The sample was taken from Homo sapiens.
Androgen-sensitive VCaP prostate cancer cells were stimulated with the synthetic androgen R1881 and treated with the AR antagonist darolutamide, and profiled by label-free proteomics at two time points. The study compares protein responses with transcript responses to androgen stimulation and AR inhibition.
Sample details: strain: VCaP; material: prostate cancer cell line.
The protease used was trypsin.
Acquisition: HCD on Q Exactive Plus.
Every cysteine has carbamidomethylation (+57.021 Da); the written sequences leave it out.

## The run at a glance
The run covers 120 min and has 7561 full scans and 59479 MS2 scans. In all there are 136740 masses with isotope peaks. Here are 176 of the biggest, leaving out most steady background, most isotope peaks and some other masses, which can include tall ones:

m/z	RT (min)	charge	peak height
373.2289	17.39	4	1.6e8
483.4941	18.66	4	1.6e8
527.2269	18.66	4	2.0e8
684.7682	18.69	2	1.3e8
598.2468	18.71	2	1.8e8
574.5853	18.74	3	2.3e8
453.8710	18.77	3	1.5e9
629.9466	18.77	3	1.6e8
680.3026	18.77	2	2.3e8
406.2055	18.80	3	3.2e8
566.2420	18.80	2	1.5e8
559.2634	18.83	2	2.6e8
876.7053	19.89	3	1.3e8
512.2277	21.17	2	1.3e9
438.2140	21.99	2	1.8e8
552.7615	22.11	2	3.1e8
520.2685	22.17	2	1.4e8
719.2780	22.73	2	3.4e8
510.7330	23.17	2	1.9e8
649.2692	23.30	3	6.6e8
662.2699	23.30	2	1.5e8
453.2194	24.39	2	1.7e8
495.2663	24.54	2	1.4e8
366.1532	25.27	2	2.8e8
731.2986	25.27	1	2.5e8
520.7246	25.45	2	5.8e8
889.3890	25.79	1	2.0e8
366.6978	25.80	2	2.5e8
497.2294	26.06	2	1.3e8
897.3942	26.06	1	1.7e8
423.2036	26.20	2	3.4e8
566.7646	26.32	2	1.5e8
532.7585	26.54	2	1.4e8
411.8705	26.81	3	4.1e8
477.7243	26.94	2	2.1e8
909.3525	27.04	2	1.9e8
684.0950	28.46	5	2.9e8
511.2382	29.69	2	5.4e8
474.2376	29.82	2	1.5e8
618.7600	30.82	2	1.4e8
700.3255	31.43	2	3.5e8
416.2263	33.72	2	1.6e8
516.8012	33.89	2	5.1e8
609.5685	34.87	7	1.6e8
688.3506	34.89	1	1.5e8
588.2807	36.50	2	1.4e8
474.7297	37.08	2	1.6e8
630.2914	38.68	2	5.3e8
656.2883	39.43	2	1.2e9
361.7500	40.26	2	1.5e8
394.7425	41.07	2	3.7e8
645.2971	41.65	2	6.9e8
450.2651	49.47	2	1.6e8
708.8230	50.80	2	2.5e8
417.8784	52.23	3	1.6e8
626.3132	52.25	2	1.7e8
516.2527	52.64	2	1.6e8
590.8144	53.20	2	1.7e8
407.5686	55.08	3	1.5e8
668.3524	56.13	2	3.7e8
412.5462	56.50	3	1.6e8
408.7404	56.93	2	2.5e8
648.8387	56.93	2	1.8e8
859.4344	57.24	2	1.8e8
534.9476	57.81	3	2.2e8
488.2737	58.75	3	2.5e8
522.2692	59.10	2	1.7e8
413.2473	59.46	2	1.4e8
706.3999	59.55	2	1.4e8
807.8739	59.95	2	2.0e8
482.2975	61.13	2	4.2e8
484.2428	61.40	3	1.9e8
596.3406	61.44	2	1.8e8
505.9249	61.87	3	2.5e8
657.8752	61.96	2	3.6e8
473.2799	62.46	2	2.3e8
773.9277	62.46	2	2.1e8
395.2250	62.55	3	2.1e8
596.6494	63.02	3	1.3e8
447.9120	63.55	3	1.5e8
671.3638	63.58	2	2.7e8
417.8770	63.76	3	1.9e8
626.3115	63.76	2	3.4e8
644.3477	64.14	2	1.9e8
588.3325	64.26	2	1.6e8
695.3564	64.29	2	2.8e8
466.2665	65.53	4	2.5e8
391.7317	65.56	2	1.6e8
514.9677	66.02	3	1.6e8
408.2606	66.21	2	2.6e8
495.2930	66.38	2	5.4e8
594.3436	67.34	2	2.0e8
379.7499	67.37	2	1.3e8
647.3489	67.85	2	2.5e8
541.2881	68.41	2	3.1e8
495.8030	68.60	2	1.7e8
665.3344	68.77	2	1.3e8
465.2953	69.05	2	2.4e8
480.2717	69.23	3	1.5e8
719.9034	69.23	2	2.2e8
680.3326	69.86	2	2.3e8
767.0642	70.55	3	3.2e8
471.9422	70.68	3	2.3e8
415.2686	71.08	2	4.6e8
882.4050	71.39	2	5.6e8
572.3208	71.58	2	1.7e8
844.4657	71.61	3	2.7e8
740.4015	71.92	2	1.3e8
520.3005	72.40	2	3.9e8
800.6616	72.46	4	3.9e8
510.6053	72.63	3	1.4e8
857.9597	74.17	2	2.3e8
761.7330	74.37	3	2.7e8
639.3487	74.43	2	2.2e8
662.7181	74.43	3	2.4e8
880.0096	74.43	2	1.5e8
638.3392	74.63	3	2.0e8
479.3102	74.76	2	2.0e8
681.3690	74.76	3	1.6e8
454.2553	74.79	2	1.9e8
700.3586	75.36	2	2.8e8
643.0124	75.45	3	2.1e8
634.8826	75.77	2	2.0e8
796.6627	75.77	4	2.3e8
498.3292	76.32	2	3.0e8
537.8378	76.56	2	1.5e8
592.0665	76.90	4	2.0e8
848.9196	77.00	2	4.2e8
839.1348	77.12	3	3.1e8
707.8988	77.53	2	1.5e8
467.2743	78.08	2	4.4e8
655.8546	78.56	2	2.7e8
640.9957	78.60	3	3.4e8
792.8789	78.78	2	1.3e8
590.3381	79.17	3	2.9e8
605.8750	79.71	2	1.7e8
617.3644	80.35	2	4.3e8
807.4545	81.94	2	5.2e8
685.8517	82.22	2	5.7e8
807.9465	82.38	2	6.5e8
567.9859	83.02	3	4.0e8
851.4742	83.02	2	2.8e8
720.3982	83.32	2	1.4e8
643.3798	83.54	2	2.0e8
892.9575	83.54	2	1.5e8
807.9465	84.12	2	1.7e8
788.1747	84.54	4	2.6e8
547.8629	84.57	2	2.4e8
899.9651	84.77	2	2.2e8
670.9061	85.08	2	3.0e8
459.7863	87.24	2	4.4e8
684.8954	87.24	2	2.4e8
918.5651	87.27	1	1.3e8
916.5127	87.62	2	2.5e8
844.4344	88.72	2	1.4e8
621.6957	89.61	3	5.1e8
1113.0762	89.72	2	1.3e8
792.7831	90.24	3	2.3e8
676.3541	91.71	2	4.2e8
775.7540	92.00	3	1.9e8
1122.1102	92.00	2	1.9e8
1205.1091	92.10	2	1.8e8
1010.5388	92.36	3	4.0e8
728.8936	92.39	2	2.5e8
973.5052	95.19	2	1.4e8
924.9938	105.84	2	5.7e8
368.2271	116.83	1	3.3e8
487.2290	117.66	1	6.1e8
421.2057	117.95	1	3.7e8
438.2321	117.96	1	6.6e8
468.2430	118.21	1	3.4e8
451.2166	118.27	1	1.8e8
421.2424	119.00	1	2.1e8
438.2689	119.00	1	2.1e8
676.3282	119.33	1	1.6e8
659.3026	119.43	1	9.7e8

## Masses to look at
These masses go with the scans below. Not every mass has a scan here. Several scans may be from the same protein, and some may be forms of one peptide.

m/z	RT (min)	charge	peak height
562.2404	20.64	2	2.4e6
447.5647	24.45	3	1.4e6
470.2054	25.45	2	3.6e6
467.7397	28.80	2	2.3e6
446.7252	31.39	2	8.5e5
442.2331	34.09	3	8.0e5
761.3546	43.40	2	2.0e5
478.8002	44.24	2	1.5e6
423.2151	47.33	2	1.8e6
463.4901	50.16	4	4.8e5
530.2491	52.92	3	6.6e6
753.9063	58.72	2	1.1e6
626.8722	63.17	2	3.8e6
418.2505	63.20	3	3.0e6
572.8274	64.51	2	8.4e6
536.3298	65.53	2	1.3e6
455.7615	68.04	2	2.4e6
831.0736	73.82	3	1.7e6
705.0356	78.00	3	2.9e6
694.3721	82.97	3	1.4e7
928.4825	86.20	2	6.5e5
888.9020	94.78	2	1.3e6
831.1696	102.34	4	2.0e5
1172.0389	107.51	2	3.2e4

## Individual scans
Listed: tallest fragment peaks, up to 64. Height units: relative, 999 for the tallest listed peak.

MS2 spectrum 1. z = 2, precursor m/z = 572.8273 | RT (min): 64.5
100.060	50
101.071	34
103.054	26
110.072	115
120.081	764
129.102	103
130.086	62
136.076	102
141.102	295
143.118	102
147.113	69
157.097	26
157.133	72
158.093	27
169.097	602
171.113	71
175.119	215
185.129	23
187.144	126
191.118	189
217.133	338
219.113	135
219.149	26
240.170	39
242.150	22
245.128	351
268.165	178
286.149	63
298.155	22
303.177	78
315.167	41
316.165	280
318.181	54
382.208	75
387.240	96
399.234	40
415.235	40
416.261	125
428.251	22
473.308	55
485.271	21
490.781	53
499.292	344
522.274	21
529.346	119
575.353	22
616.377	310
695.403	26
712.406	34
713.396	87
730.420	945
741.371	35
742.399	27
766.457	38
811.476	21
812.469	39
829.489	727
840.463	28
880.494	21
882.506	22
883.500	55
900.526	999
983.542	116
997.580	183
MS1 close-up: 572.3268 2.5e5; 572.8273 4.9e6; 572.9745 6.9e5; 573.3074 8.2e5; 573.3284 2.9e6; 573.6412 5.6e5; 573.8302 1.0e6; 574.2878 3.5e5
Explained peaks: y1 (175.119), y2 (303.177), y3 (416.261), y4 (529.346), y5 (616.377), y6 (730.420), y7 (829.489), y8 (900.526), y9 (997.580), y9 2+ (499.292), b2 (245.128), b3 (316.165), b4 (415.235), y1-NH3 (158.093), y2-NH3 (286.149), y3-NH3 (399.234), y6-H2O (712.406), y6-NH3 (713.396), y7-H2O (811.476), y7-NH3 (812.469), y8-NH3 (883.500), y9-NH3 2+ (490.781), b3-H2O (298.155), a2 (217.133), a4 (387.240), internal PA-CO (141.102), internal AV-CO (143.118), internal PA (169.097), internal AV (171.113), internal IQ (242.150), internal PAV (268.165), internal NSL (315.167), internal PAVN (382.208), internal NSLI (428.251), Q immonium (101.071), F immonium (120.081)
Possible peptides:
- FPAVNSLIQR: 0.99
Source protein: Golgi SNAP receptor complex member 1 (GOSR1, O95249)

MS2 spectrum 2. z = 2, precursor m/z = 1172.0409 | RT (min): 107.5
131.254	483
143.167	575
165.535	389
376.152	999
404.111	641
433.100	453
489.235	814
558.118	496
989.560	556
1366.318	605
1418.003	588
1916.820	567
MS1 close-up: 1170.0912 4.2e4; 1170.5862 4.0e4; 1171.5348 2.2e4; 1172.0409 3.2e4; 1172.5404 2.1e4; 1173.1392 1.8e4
Explained peaks: no assignments
Possible peptides: no reliable match

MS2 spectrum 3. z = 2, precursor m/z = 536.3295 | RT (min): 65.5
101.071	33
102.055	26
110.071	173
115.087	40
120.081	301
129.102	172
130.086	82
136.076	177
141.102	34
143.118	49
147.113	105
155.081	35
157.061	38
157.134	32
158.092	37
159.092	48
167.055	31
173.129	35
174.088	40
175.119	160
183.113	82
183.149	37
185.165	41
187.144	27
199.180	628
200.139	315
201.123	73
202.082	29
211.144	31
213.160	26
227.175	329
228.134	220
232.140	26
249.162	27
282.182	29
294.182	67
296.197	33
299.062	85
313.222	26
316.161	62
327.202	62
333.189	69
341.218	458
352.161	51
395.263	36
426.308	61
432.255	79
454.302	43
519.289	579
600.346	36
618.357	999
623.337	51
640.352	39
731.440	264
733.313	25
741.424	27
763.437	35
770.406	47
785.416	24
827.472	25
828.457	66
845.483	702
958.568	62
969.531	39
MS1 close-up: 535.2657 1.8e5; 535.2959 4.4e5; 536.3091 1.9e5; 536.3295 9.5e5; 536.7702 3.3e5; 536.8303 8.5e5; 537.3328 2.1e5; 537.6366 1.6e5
Explained peaks: y1 (175.119), y2 (232.140), y3 (333.189), y4 (432.255), y5 (519.289), y6 (618.357), y7 (731.440), y8 (845.483), y9 (958.568), b2 (227.175), b3 (341.218), b4 (454.302), y1-NH3 (158.092), y3-NH3 (316.161), y6-H2O (600.346), y8-H2O (827.472), y8-NH3 (828.457), a2 (199.180), a3 (313.222), a4 (426.308), internal VT-CO (173.129), internal VT-H2O (183.113), internal IV-CO (185.165), internal LN-CO (200.139), internal VT (201.123), internal IV (213.160), internal LN (228.134), internal NIV (327.202)
Possible peptides:
- LLNIVSVTGR: 0.99
Source protein: Kinase D-interacting substrate of 220 kDa (KIDINS220, Q9ULH0)

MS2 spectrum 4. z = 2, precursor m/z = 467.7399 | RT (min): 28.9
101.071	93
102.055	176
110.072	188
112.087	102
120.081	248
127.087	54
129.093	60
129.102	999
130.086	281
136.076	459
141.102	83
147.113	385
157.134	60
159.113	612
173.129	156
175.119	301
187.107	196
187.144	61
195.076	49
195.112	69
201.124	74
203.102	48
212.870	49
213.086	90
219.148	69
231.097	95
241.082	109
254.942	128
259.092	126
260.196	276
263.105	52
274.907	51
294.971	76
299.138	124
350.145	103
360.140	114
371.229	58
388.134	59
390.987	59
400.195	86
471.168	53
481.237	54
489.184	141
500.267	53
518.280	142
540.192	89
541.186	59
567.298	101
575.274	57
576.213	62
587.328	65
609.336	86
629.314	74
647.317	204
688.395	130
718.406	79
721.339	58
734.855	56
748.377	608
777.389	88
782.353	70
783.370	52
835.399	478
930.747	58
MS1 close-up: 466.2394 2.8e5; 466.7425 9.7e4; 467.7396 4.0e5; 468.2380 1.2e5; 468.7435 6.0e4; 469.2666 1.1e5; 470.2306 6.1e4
Explained peaks: y1 (147.113), y2 (260.196), y4 (518.280), y5 (647.317), y6 (748.377), y7 (835.399), b2 (187.107), y1-H2O (129.102), y1-NH3 (130.086), y3-H2O (371.229), y4-H2O (500.267), y5-H2O (629.314), a2 (159.113), internal TEE (360.140), internal EEE (388.134), internal TEEE (489.184), E immonium (102.055)
Possible peptides:
- VSTEEELK: 0.99
Source protein: E3 ubiquitin-protein ligase RNF213 (RNF213, Q63HN8)

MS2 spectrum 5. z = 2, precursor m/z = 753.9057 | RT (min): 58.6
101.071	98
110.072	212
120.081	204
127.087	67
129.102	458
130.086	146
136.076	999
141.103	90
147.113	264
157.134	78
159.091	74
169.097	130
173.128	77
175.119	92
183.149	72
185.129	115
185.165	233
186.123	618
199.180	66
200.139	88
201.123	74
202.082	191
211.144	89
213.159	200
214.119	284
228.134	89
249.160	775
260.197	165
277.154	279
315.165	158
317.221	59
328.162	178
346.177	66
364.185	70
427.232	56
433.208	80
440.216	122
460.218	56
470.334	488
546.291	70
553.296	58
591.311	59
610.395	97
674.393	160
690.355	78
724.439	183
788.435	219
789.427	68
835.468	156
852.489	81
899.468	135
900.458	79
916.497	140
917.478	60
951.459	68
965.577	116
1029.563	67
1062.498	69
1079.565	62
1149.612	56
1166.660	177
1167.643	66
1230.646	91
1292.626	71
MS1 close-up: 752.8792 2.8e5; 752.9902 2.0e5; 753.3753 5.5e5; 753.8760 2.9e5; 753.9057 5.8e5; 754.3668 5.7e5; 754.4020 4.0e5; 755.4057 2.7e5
Explained peaks: y1 (147.113), y2 (260.197), y4 (470.334), y6 (674.393), y7 (788.435), y8 (916.497), y9 (1029.563), y11 (1230.646), b2 (277.154), b3 (364.185), b5 (591.311), y1-H2O (129.102), y1-NH3 (130.086), y6-CH4SO (610.395), y7-CH4SO (724.439), y8-CH4SO (852.489), y8-NH3 (899.468), y9-CH4SO (965.577), y11-CH4SO (1166.660), b3-H2O (346.177), b4-H2O (460.218), a2 (249.160), internal LS-CO (173.128), internal PL-CO (183.149), internal NL-CO (200.139), internal LS (201.123), internal SN (202.082), internal PL (211.144), internal NL (228.134), internal LSN (315.165), Q immonium (101.071), Y immonium (136.076)
Possible peptides:
- YLSNLQNGM(ox)PLLK: 0.99
Source protein: Lipopolysaccharide-responsive and beige-like anchor protein (LRBA, P50851)

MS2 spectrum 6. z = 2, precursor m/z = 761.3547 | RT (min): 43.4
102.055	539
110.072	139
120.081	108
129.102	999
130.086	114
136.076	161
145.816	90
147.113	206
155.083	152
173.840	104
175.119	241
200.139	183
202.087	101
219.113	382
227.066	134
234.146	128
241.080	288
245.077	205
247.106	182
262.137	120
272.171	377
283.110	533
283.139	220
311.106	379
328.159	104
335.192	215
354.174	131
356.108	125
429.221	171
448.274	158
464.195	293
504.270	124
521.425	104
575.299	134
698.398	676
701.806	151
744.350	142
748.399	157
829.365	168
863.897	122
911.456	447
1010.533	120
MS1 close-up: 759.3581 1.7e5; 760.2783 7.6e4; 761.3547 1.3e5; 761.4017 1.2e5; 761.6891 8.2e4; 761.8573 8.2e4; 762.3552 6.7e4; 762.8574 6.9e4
Explained peaks: y1 (147.113), y2 (234.146), y3 (335.192), y4 (448.274), y6 (748.399), y7 (911.456), y8 (1010.533), b2 (311.106), y1-H2O (129.102), y1-NH3 (130.086), b2-CH4SO (247.106), a2 (283.110), internal YYH (464.195), H immonium (110.072), Y immonium (136.076)
Possible peptides:
- M(ox)YSNVYYHITSK: 0.99
Source protein: Chromosome alignment-maintaining phosphoprotein 1 (CHAMP1, Q96JM3)

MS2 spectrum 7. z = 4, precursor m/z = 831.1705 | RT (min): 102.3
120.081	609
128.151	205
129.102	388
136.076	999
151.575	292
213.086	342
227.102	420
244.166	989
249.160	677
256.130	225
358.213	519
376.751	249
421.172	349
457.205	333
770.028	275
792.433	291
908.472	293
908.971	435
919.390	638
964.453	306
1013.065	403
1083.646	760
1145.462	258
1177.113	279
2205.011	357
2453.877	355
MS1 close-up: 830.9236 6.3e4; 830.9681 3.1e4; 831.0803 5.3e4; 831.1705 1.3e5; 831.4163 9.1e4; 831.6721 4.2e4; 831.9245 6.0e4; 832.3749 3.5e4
Explained peaks: no assignments
Possible peptides: not identified

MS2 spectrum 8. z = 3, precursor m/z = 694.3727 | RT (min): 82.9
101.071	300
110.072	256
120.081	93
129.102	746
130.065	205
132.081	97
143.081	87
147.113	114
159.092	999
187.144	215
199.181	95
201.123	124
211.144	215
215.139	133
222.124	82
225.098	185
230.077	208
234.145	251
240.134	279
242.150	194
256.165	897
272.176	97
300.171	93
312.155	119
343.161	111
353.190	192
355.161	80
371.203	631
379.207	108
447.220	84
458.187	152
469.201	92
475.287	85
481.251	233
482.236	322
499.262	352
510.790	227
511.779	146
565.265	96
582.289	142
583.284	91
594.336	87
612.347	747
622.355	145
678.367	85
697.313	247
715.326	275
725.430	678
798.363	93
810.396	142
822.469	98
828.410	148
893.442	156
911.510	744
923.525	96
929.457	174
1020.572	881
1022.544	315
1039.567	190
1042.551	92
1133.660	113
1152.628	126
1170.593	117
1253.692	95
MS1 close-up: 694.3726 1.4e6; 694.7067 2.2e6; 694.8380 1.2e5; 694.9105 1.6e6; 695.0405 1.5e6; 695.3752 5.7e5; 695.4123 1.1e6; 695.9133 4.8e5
Explained peaks: y1 (147.113), y2 (234.145), y3 (371.203), y4 (499.262), y5 (612.347), y6 (725.430), y7 (911.510), y8 (1039.567), y10 (1253.692), b6 (715.326), b7 (828.410), b8 (929.457), b10 (1170.593), y1-H2O (129.102), y3-H2O (353.190), y4-H2O (481.251), y4-NH3 (482.236), y5-H2O (594.336), y8-NH3 (1022.544), y8-NH3 2+ (511.779), b2-H2O (240.134), b3-H2O (355.161), b4-H2O (469.201), b5-H2O (582.289), b6-H2O (697.313), b7-H2O (810.396), internal IT-CO (187.144), internal IT (215.139), internal HS (225.098), internal DN (230.077), internal LQ (242.150), internal WL-CO (272.176), internal WL (300.171), internal DNI (343.161), internal IQH (379.207), internal DNID (458.187), Q immonium (101.071), H immonium (110.072), W immonium (159.092)
Possible peptides:
- EKDNIDITLQWLIQHSK: 0.99
Source protein: ADP-ribosylation factor-like protein 8A (ARL8A, Q96BM9) (or a close relative)

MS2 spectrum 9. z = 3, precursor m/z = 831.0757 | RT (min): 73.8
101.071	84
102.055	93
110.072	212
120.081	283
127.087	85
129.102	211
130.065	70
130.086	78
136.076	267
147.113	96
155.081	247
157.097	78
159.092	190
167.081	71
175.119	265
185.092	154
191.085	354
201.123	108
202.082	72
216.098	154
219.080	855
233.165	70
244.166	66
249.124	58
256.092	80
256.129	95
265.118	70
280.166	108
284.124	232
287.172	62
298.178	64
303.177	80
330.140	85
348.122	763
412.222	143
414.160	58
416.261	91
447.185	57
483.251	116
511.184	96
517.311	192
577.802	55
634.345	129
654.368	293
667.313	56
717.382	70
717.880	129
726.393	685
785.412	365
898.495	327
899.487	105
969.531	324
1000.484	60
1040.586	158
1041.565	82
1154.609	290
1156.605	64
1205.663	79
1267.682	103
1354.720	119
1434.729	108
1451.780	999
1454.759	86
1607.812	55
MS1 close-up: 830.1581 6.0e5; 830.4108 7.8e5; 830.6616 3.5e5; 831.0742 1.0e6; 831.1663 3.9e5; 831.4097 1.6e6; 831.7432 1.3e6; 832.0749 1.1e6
Explained peaks: y1 (175.119), y2 (303.177), y3 (416.261), y4 (517.311), y5 (654.368), y6 (785.412), y7 (898.495), y8 (969.531), y9 (1040.586), y10 (1154.609), y10 2+ (577.802), y11 (1267.682), y11 2+ (634.345), y12 (1354.720), y13 (1451.780), y13 2+ (726.393), b2 (219.080), b3 (348.122), b4 (511.184), y13-NH3 (1434.729), y13-H2O 2+ (717.382), y13-NH3 2+ (717.880), b2-CH4SO (155.081), b3-CH4SO (284.124), b4-CH4SO (447.185), a2 (191.085), internal GV-CO (129.102), internal GV (157.097), internal PS-H2O (167.081), internal PS (185.092), internal SL (201.123), internal NS (202.082), internal TN (216.098), internal YT (265.118), internal PSL-H2O (280.166), internal PSL (298.178), internal NSAG (330.140), internal PSLN (412.222), Q immonium (101.071), E immonium (102.055), H immonium (110.072), Y immonium (136.076)
Possible peptides:
- M(ox)AEYTNSAGVPSLNAALMHTLQR: 0.99
Source protein: Golgi SNAP receptor complex member 1 (GOSR1, O95249)

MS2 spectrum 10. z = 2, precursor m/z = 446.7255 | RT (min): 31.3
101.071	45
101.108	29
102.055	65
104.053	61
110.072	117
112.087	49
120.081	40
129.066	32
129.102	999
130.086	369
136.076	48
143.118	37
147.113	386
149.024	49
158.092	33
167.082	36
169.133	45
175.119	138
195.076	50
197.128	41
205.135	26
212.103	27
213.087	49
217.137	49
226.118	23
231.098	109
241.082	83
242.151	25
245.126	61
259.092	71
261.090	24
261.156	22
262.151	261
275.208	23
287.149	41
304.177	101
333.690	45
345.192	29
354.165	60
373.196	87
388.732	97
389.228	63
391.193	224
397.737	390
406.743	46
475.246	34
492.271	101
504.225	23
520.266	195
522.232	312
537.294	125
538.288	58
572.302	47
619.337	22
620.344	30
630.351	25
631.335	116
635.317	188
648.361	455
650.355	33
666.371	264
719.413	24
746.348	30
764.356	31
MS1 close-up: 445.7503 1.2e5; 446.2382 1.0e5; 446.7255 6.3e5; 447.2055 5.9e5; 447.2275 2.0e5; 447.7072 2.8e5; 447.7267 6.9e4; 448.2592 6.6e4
Explained peaks: no assignments
Possible peptides: unidentified

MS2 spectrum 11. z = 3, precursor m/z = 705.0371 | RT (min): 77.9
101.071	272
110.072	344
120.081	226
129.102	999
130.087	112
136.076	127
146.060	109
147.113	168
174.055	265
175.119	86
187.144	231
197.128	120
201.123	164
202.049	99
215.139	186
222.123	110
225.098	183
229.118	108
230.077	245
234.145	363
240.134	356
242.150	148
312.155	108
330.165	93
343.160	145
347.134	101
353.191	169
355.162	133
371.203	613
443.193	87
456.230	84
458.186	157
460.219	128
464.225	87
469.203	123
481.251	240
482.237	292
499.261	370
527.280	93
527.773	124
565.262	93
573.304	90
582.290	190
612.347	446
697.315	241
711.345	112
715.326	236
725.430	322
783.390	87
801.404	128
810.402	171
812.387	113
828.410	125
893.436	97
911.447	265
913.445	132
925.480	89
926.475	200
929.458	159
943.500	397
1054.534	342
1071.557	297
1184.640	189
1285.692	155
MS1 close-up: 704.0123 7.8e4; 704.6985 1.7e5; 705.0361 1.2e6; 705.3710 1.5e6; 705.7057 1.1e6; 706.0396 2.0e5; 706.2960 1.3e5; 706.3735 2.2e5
Against scan 8, the neutral mass is about 31.99 Da heavier. The peaks in common include scan 8's b7, b8, y1, y2, y3, y4, y5 and y6. Shifted by that mass: scan 8's y7 to 943.500, y8 to 1071.557, y10 to 1285.692.
Explained peaks: y1 (147.113), y2 (234.145), y3 (371.203), y4 (499.261), y5 (612.347), y6 (725.430), y7 (943.500), y8 (1071.557), y9 (1184.640), y10 (1285.692), b6 (715.326), b7 (828.410), b8 (929.458), y1-H2O (129.102), y1-NH3 (130.087), y3-H2O (353.191), y4-H2O (481.251), y4-NH3 (482.237), y7-H2O (925.480), y7-NH3 (926.475), y8-NH3 (1054.534), y8-H2O 2+ (527.280), y8-NH3 2+ (527.773), b2-H2O (240.134), b3-H2O (355.162), b4-H2O (469.203), b5-H2O (582.290), b6-H2O (697.315), b7-H2O (810.402), b8-H2O (911.447), b8-H2O 2+ (456.230), internal IT-CO (187.144), internal IT-H2O (197.128), internal ID-CO (201.123), internal IT (215.139), internal HS (225.098), internal ID (229.118), internal DN (230.077), internal LQ (242.150), internal DIT-H2O (312.155), internal DIT (330.165), internal DNI (343.160), internal QW(diox) (347.134), internal DNID (458.186), internal LQW(diox) (460.219), internal LQW(diox)L (573.304), Q immonium (101.071), H immonium (110.072)
Possible peptides:
- EKDNIDITLQW(diox)LIQHSK: 0.90
Source protein: ADP-ribosylation factor-like protein 8A (ARL8A, Q96BM9) (or a close relative)

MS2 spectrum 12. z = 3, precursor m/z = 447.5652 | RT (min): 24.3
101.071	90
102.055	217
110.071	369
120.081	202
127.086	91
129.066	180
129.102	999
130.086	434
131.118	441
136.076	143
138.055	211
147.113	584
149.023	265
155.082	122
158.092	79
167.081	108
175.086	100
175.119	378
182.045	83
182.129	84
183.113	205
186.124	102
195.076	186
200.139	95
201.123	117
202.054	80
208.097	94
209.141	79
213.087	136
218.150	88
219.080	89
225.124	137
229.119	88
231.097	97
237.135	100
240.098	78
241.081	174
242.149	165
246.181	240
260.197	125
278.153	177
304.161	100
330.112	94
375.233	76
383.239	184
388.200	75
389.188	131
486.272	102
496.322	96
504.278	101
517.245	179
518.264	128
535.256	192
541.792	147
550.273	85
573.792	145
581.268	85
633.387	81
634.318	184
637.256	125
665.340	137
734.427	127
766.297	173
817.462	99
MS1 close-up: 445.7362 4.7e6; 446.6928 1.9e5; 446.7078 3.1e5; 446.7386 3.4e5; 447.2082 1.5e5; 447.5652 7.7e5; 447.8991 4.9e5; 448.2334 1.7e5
Explained peaks: y1 (147.113), y2 (246.181), y3 (383.239), y4 (496.322), y5 (633.387), y6 (734.427), y9 2+ (550.273), b2 (242.149), y1-H2O (129.102), y1-NH3 (130.086), y7-CH4SO (817.462), b2-NH3 (225.124), Q immonium (101.071), H immonium (110.071)
Possible peptides:
- LQAM(ox)M(ox)THLHVK: 0.99
Source protein: Forkhead box protein P1 (FOXP1, Q9H334)

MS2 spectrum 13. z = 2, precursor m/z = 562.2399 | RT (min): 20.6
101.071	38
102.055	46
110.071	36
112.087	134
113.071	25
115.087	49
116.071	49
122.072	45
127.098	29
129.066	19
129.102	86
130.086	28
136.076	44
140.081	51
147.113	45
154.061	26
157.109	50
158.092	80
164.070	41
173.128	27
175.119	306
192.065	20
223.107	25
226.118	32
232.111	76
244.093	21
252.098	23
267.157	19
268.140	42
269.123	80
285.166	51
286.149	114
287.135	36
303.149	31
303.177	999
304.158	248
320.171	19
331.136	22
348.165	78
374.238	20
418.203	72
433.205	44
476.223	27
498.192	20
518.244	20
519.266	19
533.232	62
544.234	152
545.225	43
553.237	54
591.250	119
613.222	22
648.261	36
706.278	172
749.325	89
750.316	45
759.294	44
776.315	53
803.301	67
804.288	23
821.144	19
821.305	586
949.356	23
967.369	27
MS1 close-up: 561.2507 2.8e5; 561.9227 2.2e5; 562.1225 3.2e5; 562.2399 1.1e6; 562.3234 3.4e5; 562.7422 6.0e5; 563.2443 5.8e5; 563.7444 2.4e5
Explained peaks: y1 (175.119), y2 (303.177), y3 (418.203), y4 (533.232), y5 (648.261), y6 (776.315), b1 (192.065), b2 (348.165), b3 (476.223), b4 (591.250), b5 (706.278), b6 (821.305), b7 (949.356), y1-H2O (157.109), y1-NH3 (158.092), y2-H2O (285.166), y2-NH3 (286.149), y6-NH3 (759.294), b2-NH3 (331.136), b6-H2O (803.301), a1 (164.070), a2 (320.171), precursor-H2O 2+ (553.237), internal QD (244.093), Q immonium (101.071), R-NH3 immonium (112.087), Y immonium (136.076)
Possible peptides:
- (fo)-YRQDDDQR: 0.80
- something unlisted: 0.20
Source protein: Staphylococcal nuclease domain-containing protein 1 (SND1, Q7KZF4), if the peptide is right

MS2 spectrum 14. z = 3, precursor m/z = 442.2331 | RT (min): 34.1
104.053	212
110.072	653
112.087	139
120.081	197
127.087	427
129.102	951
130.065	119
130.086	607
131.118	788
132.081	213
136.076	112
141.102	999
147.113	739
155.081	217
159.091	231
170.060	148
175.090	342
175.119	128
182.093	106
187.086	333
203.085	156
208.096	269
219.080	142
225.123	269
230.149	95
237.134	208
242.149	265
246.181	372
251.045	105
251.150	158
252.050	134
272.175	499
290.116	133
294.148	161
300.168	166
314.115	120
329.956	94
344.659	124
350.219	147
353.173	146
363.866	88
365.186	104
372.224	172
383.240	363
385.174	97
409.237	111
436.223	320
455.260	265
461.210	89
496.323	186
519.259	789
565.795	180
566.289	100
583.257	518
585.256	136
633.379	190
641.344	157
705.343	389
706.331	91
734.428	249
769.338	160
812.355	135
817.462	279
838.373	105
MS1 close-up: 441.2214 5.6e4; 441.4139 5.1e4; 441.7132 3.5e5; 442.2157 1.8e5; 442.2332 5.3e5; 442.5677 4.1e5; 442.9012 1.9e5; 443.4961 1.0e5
Against scan 12, the neutral mass is about 16.00 Da lighter. The peaks in common include that scan's b2, y1, y2, y3, y4, y5 and y6.
Explained peaks: y1 (147.113), y2 (246.181), y3 (383.240), y4 (496.323), y5 (633.379), y6 (734.428), b2 (242.149), y1-H2O (129.102), y1-NH3 (130.086), y7-CH4SO (817.462), b2-NH3 (225.123), internal LHV (350.219), M immonium (104.053), H immonium (110.072)
Possible peptides:
- LQAMM(ox)THLHVK: 0.60
- LQAM(ox)MTHLHVK: 0.40
These differ only in where the modification sits.
Source protein: Forkhead box protein P1 (FOXP1, Q9H334)
Probable second peptide in the scan: LWM(ox)AAM(ox)K, charge 2, m/z 441.71; its peaks: y2 (294.148), b2 (300.168), y3 (365.186), y4 (436.223), y5 (583.257), y6 (769.338)

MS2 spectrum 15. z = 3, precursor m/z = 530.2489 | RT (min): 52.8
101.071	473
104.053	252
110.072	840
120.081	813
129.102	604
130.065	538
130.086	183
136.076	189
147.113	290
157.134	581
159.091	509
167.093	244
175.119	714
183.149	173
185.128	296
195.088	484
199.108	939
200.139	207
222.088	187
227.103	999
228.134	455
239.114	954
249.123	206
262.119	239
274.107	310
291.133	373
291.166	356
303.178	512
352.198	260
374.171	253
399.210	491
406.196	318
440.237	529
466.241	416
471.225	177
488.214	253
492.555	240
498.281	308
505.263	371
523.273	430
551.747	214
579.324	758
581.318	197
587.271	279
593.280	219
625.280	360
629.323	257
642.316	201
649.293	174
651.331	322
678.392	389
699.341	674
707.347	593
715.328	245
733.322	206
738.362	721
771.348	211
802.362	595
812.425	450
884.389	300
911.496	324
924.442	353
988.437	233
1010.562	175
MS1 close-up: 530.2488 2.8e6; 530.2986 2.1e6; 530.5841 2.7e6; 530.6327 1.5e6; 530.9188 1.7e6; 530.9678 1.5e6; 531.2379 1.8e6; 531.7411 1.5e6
Explained peaks: y1 (175.119), y2 (303.178), y3 (440.237), y4 (587.271), y5 (715.328), y6 (802.362), y7 (988.437), y8 2+ (551.747), y9 2+ (625.280), y11 3+ (492.555), y4-CH4SO (523.273), y5-CH4SO (651.331), y6-CH4SO (738.362), y7-CH4SO (924.442), y9-CH4SO 2+ (593.280), a2 (183.149), internal PEF (374.171), internal PEFN (488.214), Q immonium (101.071), M immonium (104.053), H immonium (110.072), F immonium (120.081), W immonium (159.091)
Possible peptides:
- IPEFNWSQM(ox)HQR: 0.99
Source protein: Lipopolysaccharide-responsive and beige-like anchor protein (LRBA, P50851)

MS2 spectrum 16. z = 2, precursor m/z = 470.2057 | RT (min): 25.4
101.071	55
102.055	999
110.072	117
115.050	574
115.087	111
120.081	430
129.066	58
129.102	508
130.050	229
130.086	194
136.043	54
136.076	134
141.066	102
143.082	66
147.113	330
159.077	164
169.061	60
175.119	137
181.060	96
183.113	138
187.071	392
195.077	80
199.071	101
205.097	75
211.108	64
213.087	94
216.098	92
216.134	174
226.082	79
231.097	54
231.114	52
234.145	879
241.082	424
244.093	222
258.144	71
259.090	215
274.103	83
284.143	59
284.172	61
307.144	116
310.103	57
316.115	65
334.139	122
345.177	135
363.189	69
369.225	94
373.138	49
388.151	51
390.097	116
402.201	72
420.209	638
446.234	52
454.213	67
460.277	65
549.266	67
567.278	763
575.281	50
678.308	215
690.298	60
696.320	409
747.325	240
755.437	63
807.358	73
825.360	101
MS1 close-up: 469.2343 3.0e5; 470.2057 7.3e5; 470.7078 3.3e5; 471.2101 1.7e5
Explained peaks: y1 (147.113), y2 (234.145), y3 (363.189), y4 (420.209), y5 (567.278), y5 2+ (284.143), y6 (696.320), y7 (825.360), b2 (115.050), b3 (244.093), b4 (373.138), y1-H2O (129.102), y1-NH3 (130.086), y2-H2O (216.134), y3-H2O (345.177), y4-H2O (402.201), y5-H2O (549.266), y6-H2O (678.308), y7-H2O (807.358), b3-H2O (226.082), a3 (216.098), internal GE-CO (159.077), internal GE-H2O (169.061), internal GE (187.071), internal FG (205.097), internal GES (274.103), internal GEE (316.115), internal EFG (334.139), E immonium (102.055), F immonium (120.081)
Possible peptides:
- GGEEFGESK: 0.99
Source protein: E3 ubiquitin-protein ligase RNF213 (RNF213, Q63HN8)

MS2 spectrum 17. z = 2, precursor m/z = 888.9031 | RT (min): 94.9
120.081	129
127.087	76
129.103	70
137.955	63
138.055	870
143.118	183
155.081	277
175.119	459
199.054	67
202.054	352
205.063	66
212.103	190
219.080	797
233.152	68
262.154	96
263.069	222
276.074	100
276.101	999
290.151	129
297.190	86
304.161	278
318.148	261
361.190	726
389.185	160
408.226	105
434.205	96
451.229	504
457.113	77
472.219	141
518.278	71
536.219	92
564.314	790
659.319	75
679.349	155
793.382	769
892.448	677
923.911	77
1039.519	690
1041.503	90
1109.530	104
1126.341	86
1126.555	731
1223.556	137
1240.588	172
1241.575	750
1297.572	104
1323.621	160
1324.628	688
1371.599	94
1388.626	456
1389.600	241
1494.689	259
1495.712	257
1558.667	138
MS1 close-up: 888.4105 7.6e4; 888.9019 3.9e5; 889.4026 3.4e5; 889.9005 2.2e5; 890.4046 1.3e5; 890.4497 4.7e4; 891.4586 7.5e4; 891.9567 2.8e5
Explained peaks: no assignments
Possible peptides: not identified

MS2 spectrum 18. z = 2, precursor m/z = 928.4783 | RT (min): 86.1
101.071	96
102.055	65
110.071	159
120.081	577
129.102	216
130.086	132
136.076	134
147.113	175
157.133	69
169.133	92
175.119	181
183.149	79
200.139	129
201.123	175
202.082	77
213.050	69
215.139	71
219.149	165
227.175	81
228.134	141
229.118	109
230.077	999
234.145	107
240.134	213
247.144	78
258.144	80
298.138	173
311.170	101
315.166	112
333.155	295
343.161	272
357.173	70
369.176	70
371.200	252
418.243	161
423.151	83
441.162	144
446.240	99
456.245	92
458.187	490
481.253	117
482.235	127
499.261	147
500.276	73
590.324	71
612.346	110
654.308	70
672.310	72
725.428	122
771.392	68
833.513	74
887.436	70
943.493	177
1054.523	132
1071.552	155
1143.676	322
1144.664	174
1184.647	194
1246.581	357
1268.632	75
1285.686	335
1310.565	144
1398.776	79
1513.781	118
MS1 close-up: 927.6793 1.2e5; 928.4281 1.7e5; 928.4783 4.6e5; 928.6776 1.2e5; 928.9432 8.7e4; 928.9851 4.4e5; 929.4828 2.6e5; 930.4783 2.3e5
Against scan 11, the neutral mass is about 257.15 Da lighter. Recurring here: scan 11's y3, y4, y5, y6, y7, y8, y9 and y10. Shifted by that mass: scan 11's b6 to 458.187 (b4 here), b8 to 672.310 (b6 here).
Explained peaks: y1 (147.113), y2 (234.145), y3 (371.200), y4 (499.261), y5 (612.346), y6 (725.428), y7 (943.493), y8 (1071.552), y9 (1184.647), y10 (1285.686), y11 (1398.776), y12 (1513.781), b2 (230.077), b3 (343.161), b4 (458.187), b6 (672.310), y1-H2O (129.102), y1-NH3 (130.086), y4-H2O (481.253), y4-NH3 (482.235), y8-NH3 (1054.523), b2-NH3 (213.050), b4-NH3 (441.162), b6-H2O (654.308), a2 (202.082), a3 (315.166), internal NI-CO (200.139), internal ID-CO (201.123), internal IT (215.139), internal LI (227.175), internal NI (228.134), internal ID (229.118), internal NIDI (456.245), Q immonium (101.071), H immonium (110.071)
Possible peptides:
- DNIDITLQW(diox)LIQHSK: 0.90
Source protein: ADP-ribosylation factor-like protein 8A (ARL8A, Q96BM9) (or a close relative)

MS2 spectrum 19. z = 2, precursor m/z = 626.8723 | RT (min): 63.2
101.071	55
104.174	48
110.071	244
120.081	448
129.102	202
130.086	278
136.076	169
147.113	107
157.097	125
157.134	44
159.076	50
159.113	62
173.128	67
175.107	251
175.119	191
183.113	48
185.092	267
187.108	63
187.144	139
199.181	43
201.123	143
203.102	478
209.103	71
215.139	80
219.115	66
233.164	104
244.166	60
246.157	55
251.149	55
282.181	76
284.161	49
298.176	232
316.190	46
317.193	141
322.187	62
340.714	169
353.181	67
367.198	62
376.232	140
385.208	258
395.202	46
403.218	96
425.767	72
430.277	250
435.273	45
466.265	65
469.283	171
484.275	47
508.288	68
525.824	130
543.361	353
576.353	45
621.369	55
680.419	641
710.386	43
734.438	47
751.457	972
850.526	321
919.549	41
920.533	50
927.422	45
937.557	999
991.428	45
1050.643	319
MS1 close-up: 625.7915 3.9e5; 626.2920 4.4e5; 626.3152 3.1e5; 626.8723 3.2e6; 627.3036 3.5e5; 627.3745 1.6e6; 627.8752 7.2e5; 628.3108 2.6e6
Explained peaks: y1 (175.119), y2 (246.157), y3 (317.193), y4 (430.277), y5 (543.361), y6 (680.419), y6 2+ (340.714), y7 (751.457), y7 2+ (376.232), y8 (850.526), y8 2+ (425.767), y9 (937.557), y9 2+ (469.283), y10 (1050.643), y10 2+ (525.824), y11 2+ (576.353), b2 (203.102), b3 (316.190), b4 (403.218), b7 (710.386), y7-NH3 (734.438), y9-H2O (919.549), y9-NH3 (920.533), b2-H2O (185.092), b3-H2O (298.176), b4-H2O (385.208), b5-H2O (484.275), a2 (175.107), internal SV-CO (159.113), internal IS-CO (173.128), internal IS-H2O (183.113), internal SV (187.108), internal TI-CO (187.144), internal IS (201.123), internal AH (209.103), internal TI (215.139), internal HL (251.149), internal AHL (322.187), internal SVAH (395.202), internal AHLL (435.273), H immonium (110.071)
Possible peptides:
- TTISVAHLLAAR: 0.99
Source protein: Protein FAM98A (FAM98A, Q8NCA5)

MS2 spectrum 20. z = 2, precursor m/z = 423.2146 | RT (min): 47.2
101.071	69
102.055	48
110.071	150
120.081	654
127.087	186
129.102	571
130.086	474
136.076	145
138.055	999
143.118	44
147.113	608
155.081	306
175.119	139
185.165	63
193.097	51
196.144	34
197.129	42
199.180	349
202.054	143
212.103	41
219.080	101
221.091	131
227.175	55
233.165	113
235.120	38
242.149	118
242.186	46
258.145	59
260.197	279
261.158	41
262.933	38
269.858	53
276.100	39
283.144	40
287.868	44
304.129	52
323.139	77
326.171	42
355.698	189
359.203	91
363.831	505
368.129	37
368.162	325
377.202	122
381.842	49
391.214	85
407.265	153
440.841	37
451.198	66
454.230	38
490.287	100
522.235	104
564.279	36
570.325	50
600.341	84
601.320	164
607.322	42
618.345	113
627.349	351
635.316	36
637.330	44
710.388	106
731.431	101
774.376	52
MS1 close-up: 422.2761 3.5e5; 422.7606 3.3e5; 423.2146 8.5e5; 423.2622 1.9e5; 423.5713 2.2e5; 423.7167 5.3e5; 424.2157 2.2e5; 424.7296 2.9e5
Explained peaks: y1 (147.113), y2 (260.197), y3 (407.265), y4 (570.325), y5 (627.349), y6 (774.376), b2 (219.080), b3 (276.100), y1-H2O (129.102), y1-NH3 (130.086), y2-H2O (242.186), y6-CH4SO (710.388), b2-CH4SO (155.081), b3-CH4SO (212.103), b5-CH4SO (522.235), b6-CH4SO (635.316), precursor-CH4SO 2+ (391.214), internal M(ox)GY (368.129), internal GYF (368.162), F immonium (120.081), Y immonium (136.076)
Possible peptides:
- AM(ox)GYFLK: 0.99
Source protein: Lipopolysaccharide-responsive and beige-like anchor protein (LRBA, P50851)

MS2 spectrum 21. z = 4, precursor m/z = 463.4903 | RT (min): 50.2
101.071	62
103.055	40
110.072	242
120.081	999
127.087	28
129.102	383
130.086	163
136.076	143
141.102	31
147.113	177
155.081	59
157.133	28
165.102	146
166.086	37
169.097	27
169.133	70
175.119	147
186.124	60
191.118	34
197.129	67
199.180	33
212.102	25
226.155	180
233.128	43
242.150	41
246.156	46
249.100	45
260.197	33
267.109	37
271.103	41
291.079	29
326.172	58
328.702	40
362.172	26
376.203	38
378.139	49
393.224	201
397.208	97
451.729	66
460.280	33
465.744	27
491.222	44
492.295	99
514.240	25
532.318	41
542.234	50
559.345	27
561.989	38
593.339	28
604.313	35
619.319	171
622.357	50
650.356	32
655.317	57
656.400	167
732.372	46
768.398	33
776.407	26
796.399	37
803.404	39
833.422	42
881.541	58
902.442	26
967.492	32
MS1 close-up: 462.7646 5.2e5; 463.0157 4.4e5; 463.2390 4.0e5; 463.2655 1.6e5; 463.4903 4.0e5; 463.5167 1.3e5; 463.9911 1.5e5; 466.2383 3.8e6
Explained peaks: y1 (175.119), y2 (246.156), y3 (393.224), y4 (492.295), y5 (593.339), y6 (650.356), b7 (902.442), b7 2+ (451.729), y8-H2O (776.407), y9-H2O (833.422), y10-H2O 2+ (465.744), b2-H2O 2+ (120.081), b3-H2O (376.203), internal PG-CO (127.087), internal PG (155.081), internal PGG (212.102), internal PYT (362.172), Q immonium (101.071), H immonium (110.072), Y immonium (136.076)
Possible peptides:
- KQHPYTFPGGSGTVFAR at M+1: 0.90
Source protein: Polypeptide N-acetylgalactosaminyltransferase 2 (GALNT2, Q10471)

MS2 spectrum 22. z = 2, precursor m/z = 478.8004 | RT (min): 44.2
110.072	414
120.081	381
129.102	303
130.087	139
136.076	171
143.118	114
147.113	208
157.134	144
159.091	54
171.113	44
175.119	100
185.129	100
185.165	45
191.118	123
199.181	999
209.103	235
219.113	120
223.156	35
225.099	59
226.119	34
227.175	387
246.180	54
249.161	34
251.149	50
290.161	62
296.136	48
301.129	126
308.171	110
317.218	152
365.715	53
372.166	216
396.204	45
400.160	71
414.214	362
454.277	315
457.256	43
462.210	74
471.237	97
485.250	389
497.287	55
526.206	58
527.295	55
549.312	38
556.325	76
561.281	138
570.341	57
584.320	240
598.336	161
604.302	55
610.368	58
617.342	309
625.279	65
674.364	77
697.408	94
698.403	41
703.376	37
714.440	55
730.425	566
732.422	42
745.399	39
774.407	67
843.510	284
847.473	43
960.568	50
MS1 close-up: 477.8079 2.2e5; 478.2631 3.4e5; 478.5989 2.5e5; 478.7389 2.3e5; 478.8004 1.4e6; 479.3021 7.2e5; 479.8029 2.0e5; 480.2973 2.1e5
Explained peaks: y1 (147.113), y2 (246.180), y3 (317.218), y4 (454.277), y5 (617.342), y6 (730.425), y6 2+ (365.715), y7 (843.510), b2 (227.175), y1-H2O (129.102), y1-NH3 (130.087), a2 (199.181), internal AV-CO (143.118), internal AV (171.113), internal HA (209.103), internal YH (301.129), internal HAV (308.171), internal YHA (372.166), internal LYH (414.214), internal YHAV (471.237), internal LYHA (485.250), internal LLYH (527.295), H immonium (110.072), Y immonium (136.076)
Possible peptides:
- ILLYHAVK: 0.99
Source protein: Lipopolysaccharide-responsive and beige-like anchor protein (LRBA, P50851)

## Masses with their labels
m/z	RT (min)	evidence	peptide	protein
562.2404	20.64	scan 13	(fo)-YRQDDDQR (uncertain)	SND1, if the peptide is right
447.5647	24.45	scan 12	LQAM(ox)M(ox)THLHVK	FOXP1
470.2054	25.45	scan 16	GGEEFGESK	RNF213
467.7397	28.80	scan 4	VSTEEELK	RNF213
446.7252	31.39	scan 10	not assigned	-
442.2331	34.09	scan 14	LQAMM(ox)THLHVK (site uncertain)	FOXP1
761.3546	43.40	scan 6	M(ox)YSNVYYHITSK	CHAMP1
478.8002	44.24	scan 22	ILLYHAVK	LRBA
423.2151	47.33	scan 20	AM(ox)GYFLK	LRBA
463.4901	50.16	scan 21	KQHPYTFPGGSGTVFAR at M+1	GALNT2
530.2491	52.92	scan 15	IPEFNWSQM(ox)HQR	LRBA
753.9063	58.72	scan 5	YLSNLQNGM(ox)PLLK	LRBA
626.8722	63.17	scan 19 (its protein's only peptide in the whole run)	TTISVAHLLAAR	FAM98A (rests on one peptide)
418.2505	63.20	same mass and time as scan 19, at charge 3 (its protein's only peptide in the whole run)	TTISVAHLLAAR	FAM98A (rests on one peptide)
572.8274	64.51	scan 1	FPAVNSLIQR	GOSR1
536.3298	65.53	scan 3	LLNIVSVTGR	KIDINS220
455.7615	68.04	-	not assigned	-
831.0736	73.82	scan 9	M(ox)AEYTNSAGVPSLNAALMHTLQR	GOSR1
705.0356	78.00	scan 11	EKDNIDITLQW(diox)LIQHSK	ARL8A (or a close relative)
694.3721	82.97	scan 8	EKDNIDITLQWLIQHSK	ARL8A (or a close relative)
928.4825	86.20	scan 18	DNIDITLQW(diox)LIQHSK	ARL8A (or a close relative)
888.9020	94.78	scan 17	not assigned	-
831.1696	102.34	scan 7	not assigned	-
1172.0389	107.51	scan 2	not assigned	-

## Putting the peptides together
- Scans 1 and 9: 2 peptides of Golgi SNAP receptor complex member 1 (GOSR1, O95249). These scans cover residues 88-110 and 212-221 of its 250 residues.
- Scans 4 and 16: 2 peptides of E3 ubiquitin-protein ligase RNF213 (RNF213, Q63HN8). These scans cover residues 404-412 and 3778-3785 of its 5207 residues.
- Scans 5, 15, 20 and 22: 4 peptides of Lipopolysaccharide-responsive and beige-like anchor protein (LRBA, P50851). These scans cover residues 554-566, 742-748, 896-903 and 1306-1317 of its 2863 residues.
- Scans 8, 11 and 18: 2 peptides of ADP-ribosylation factor-like protein 8A (ARL8A, Q96BM9). These scans cover residues 166-182 of its 186 residues. Each could also come from a close relative.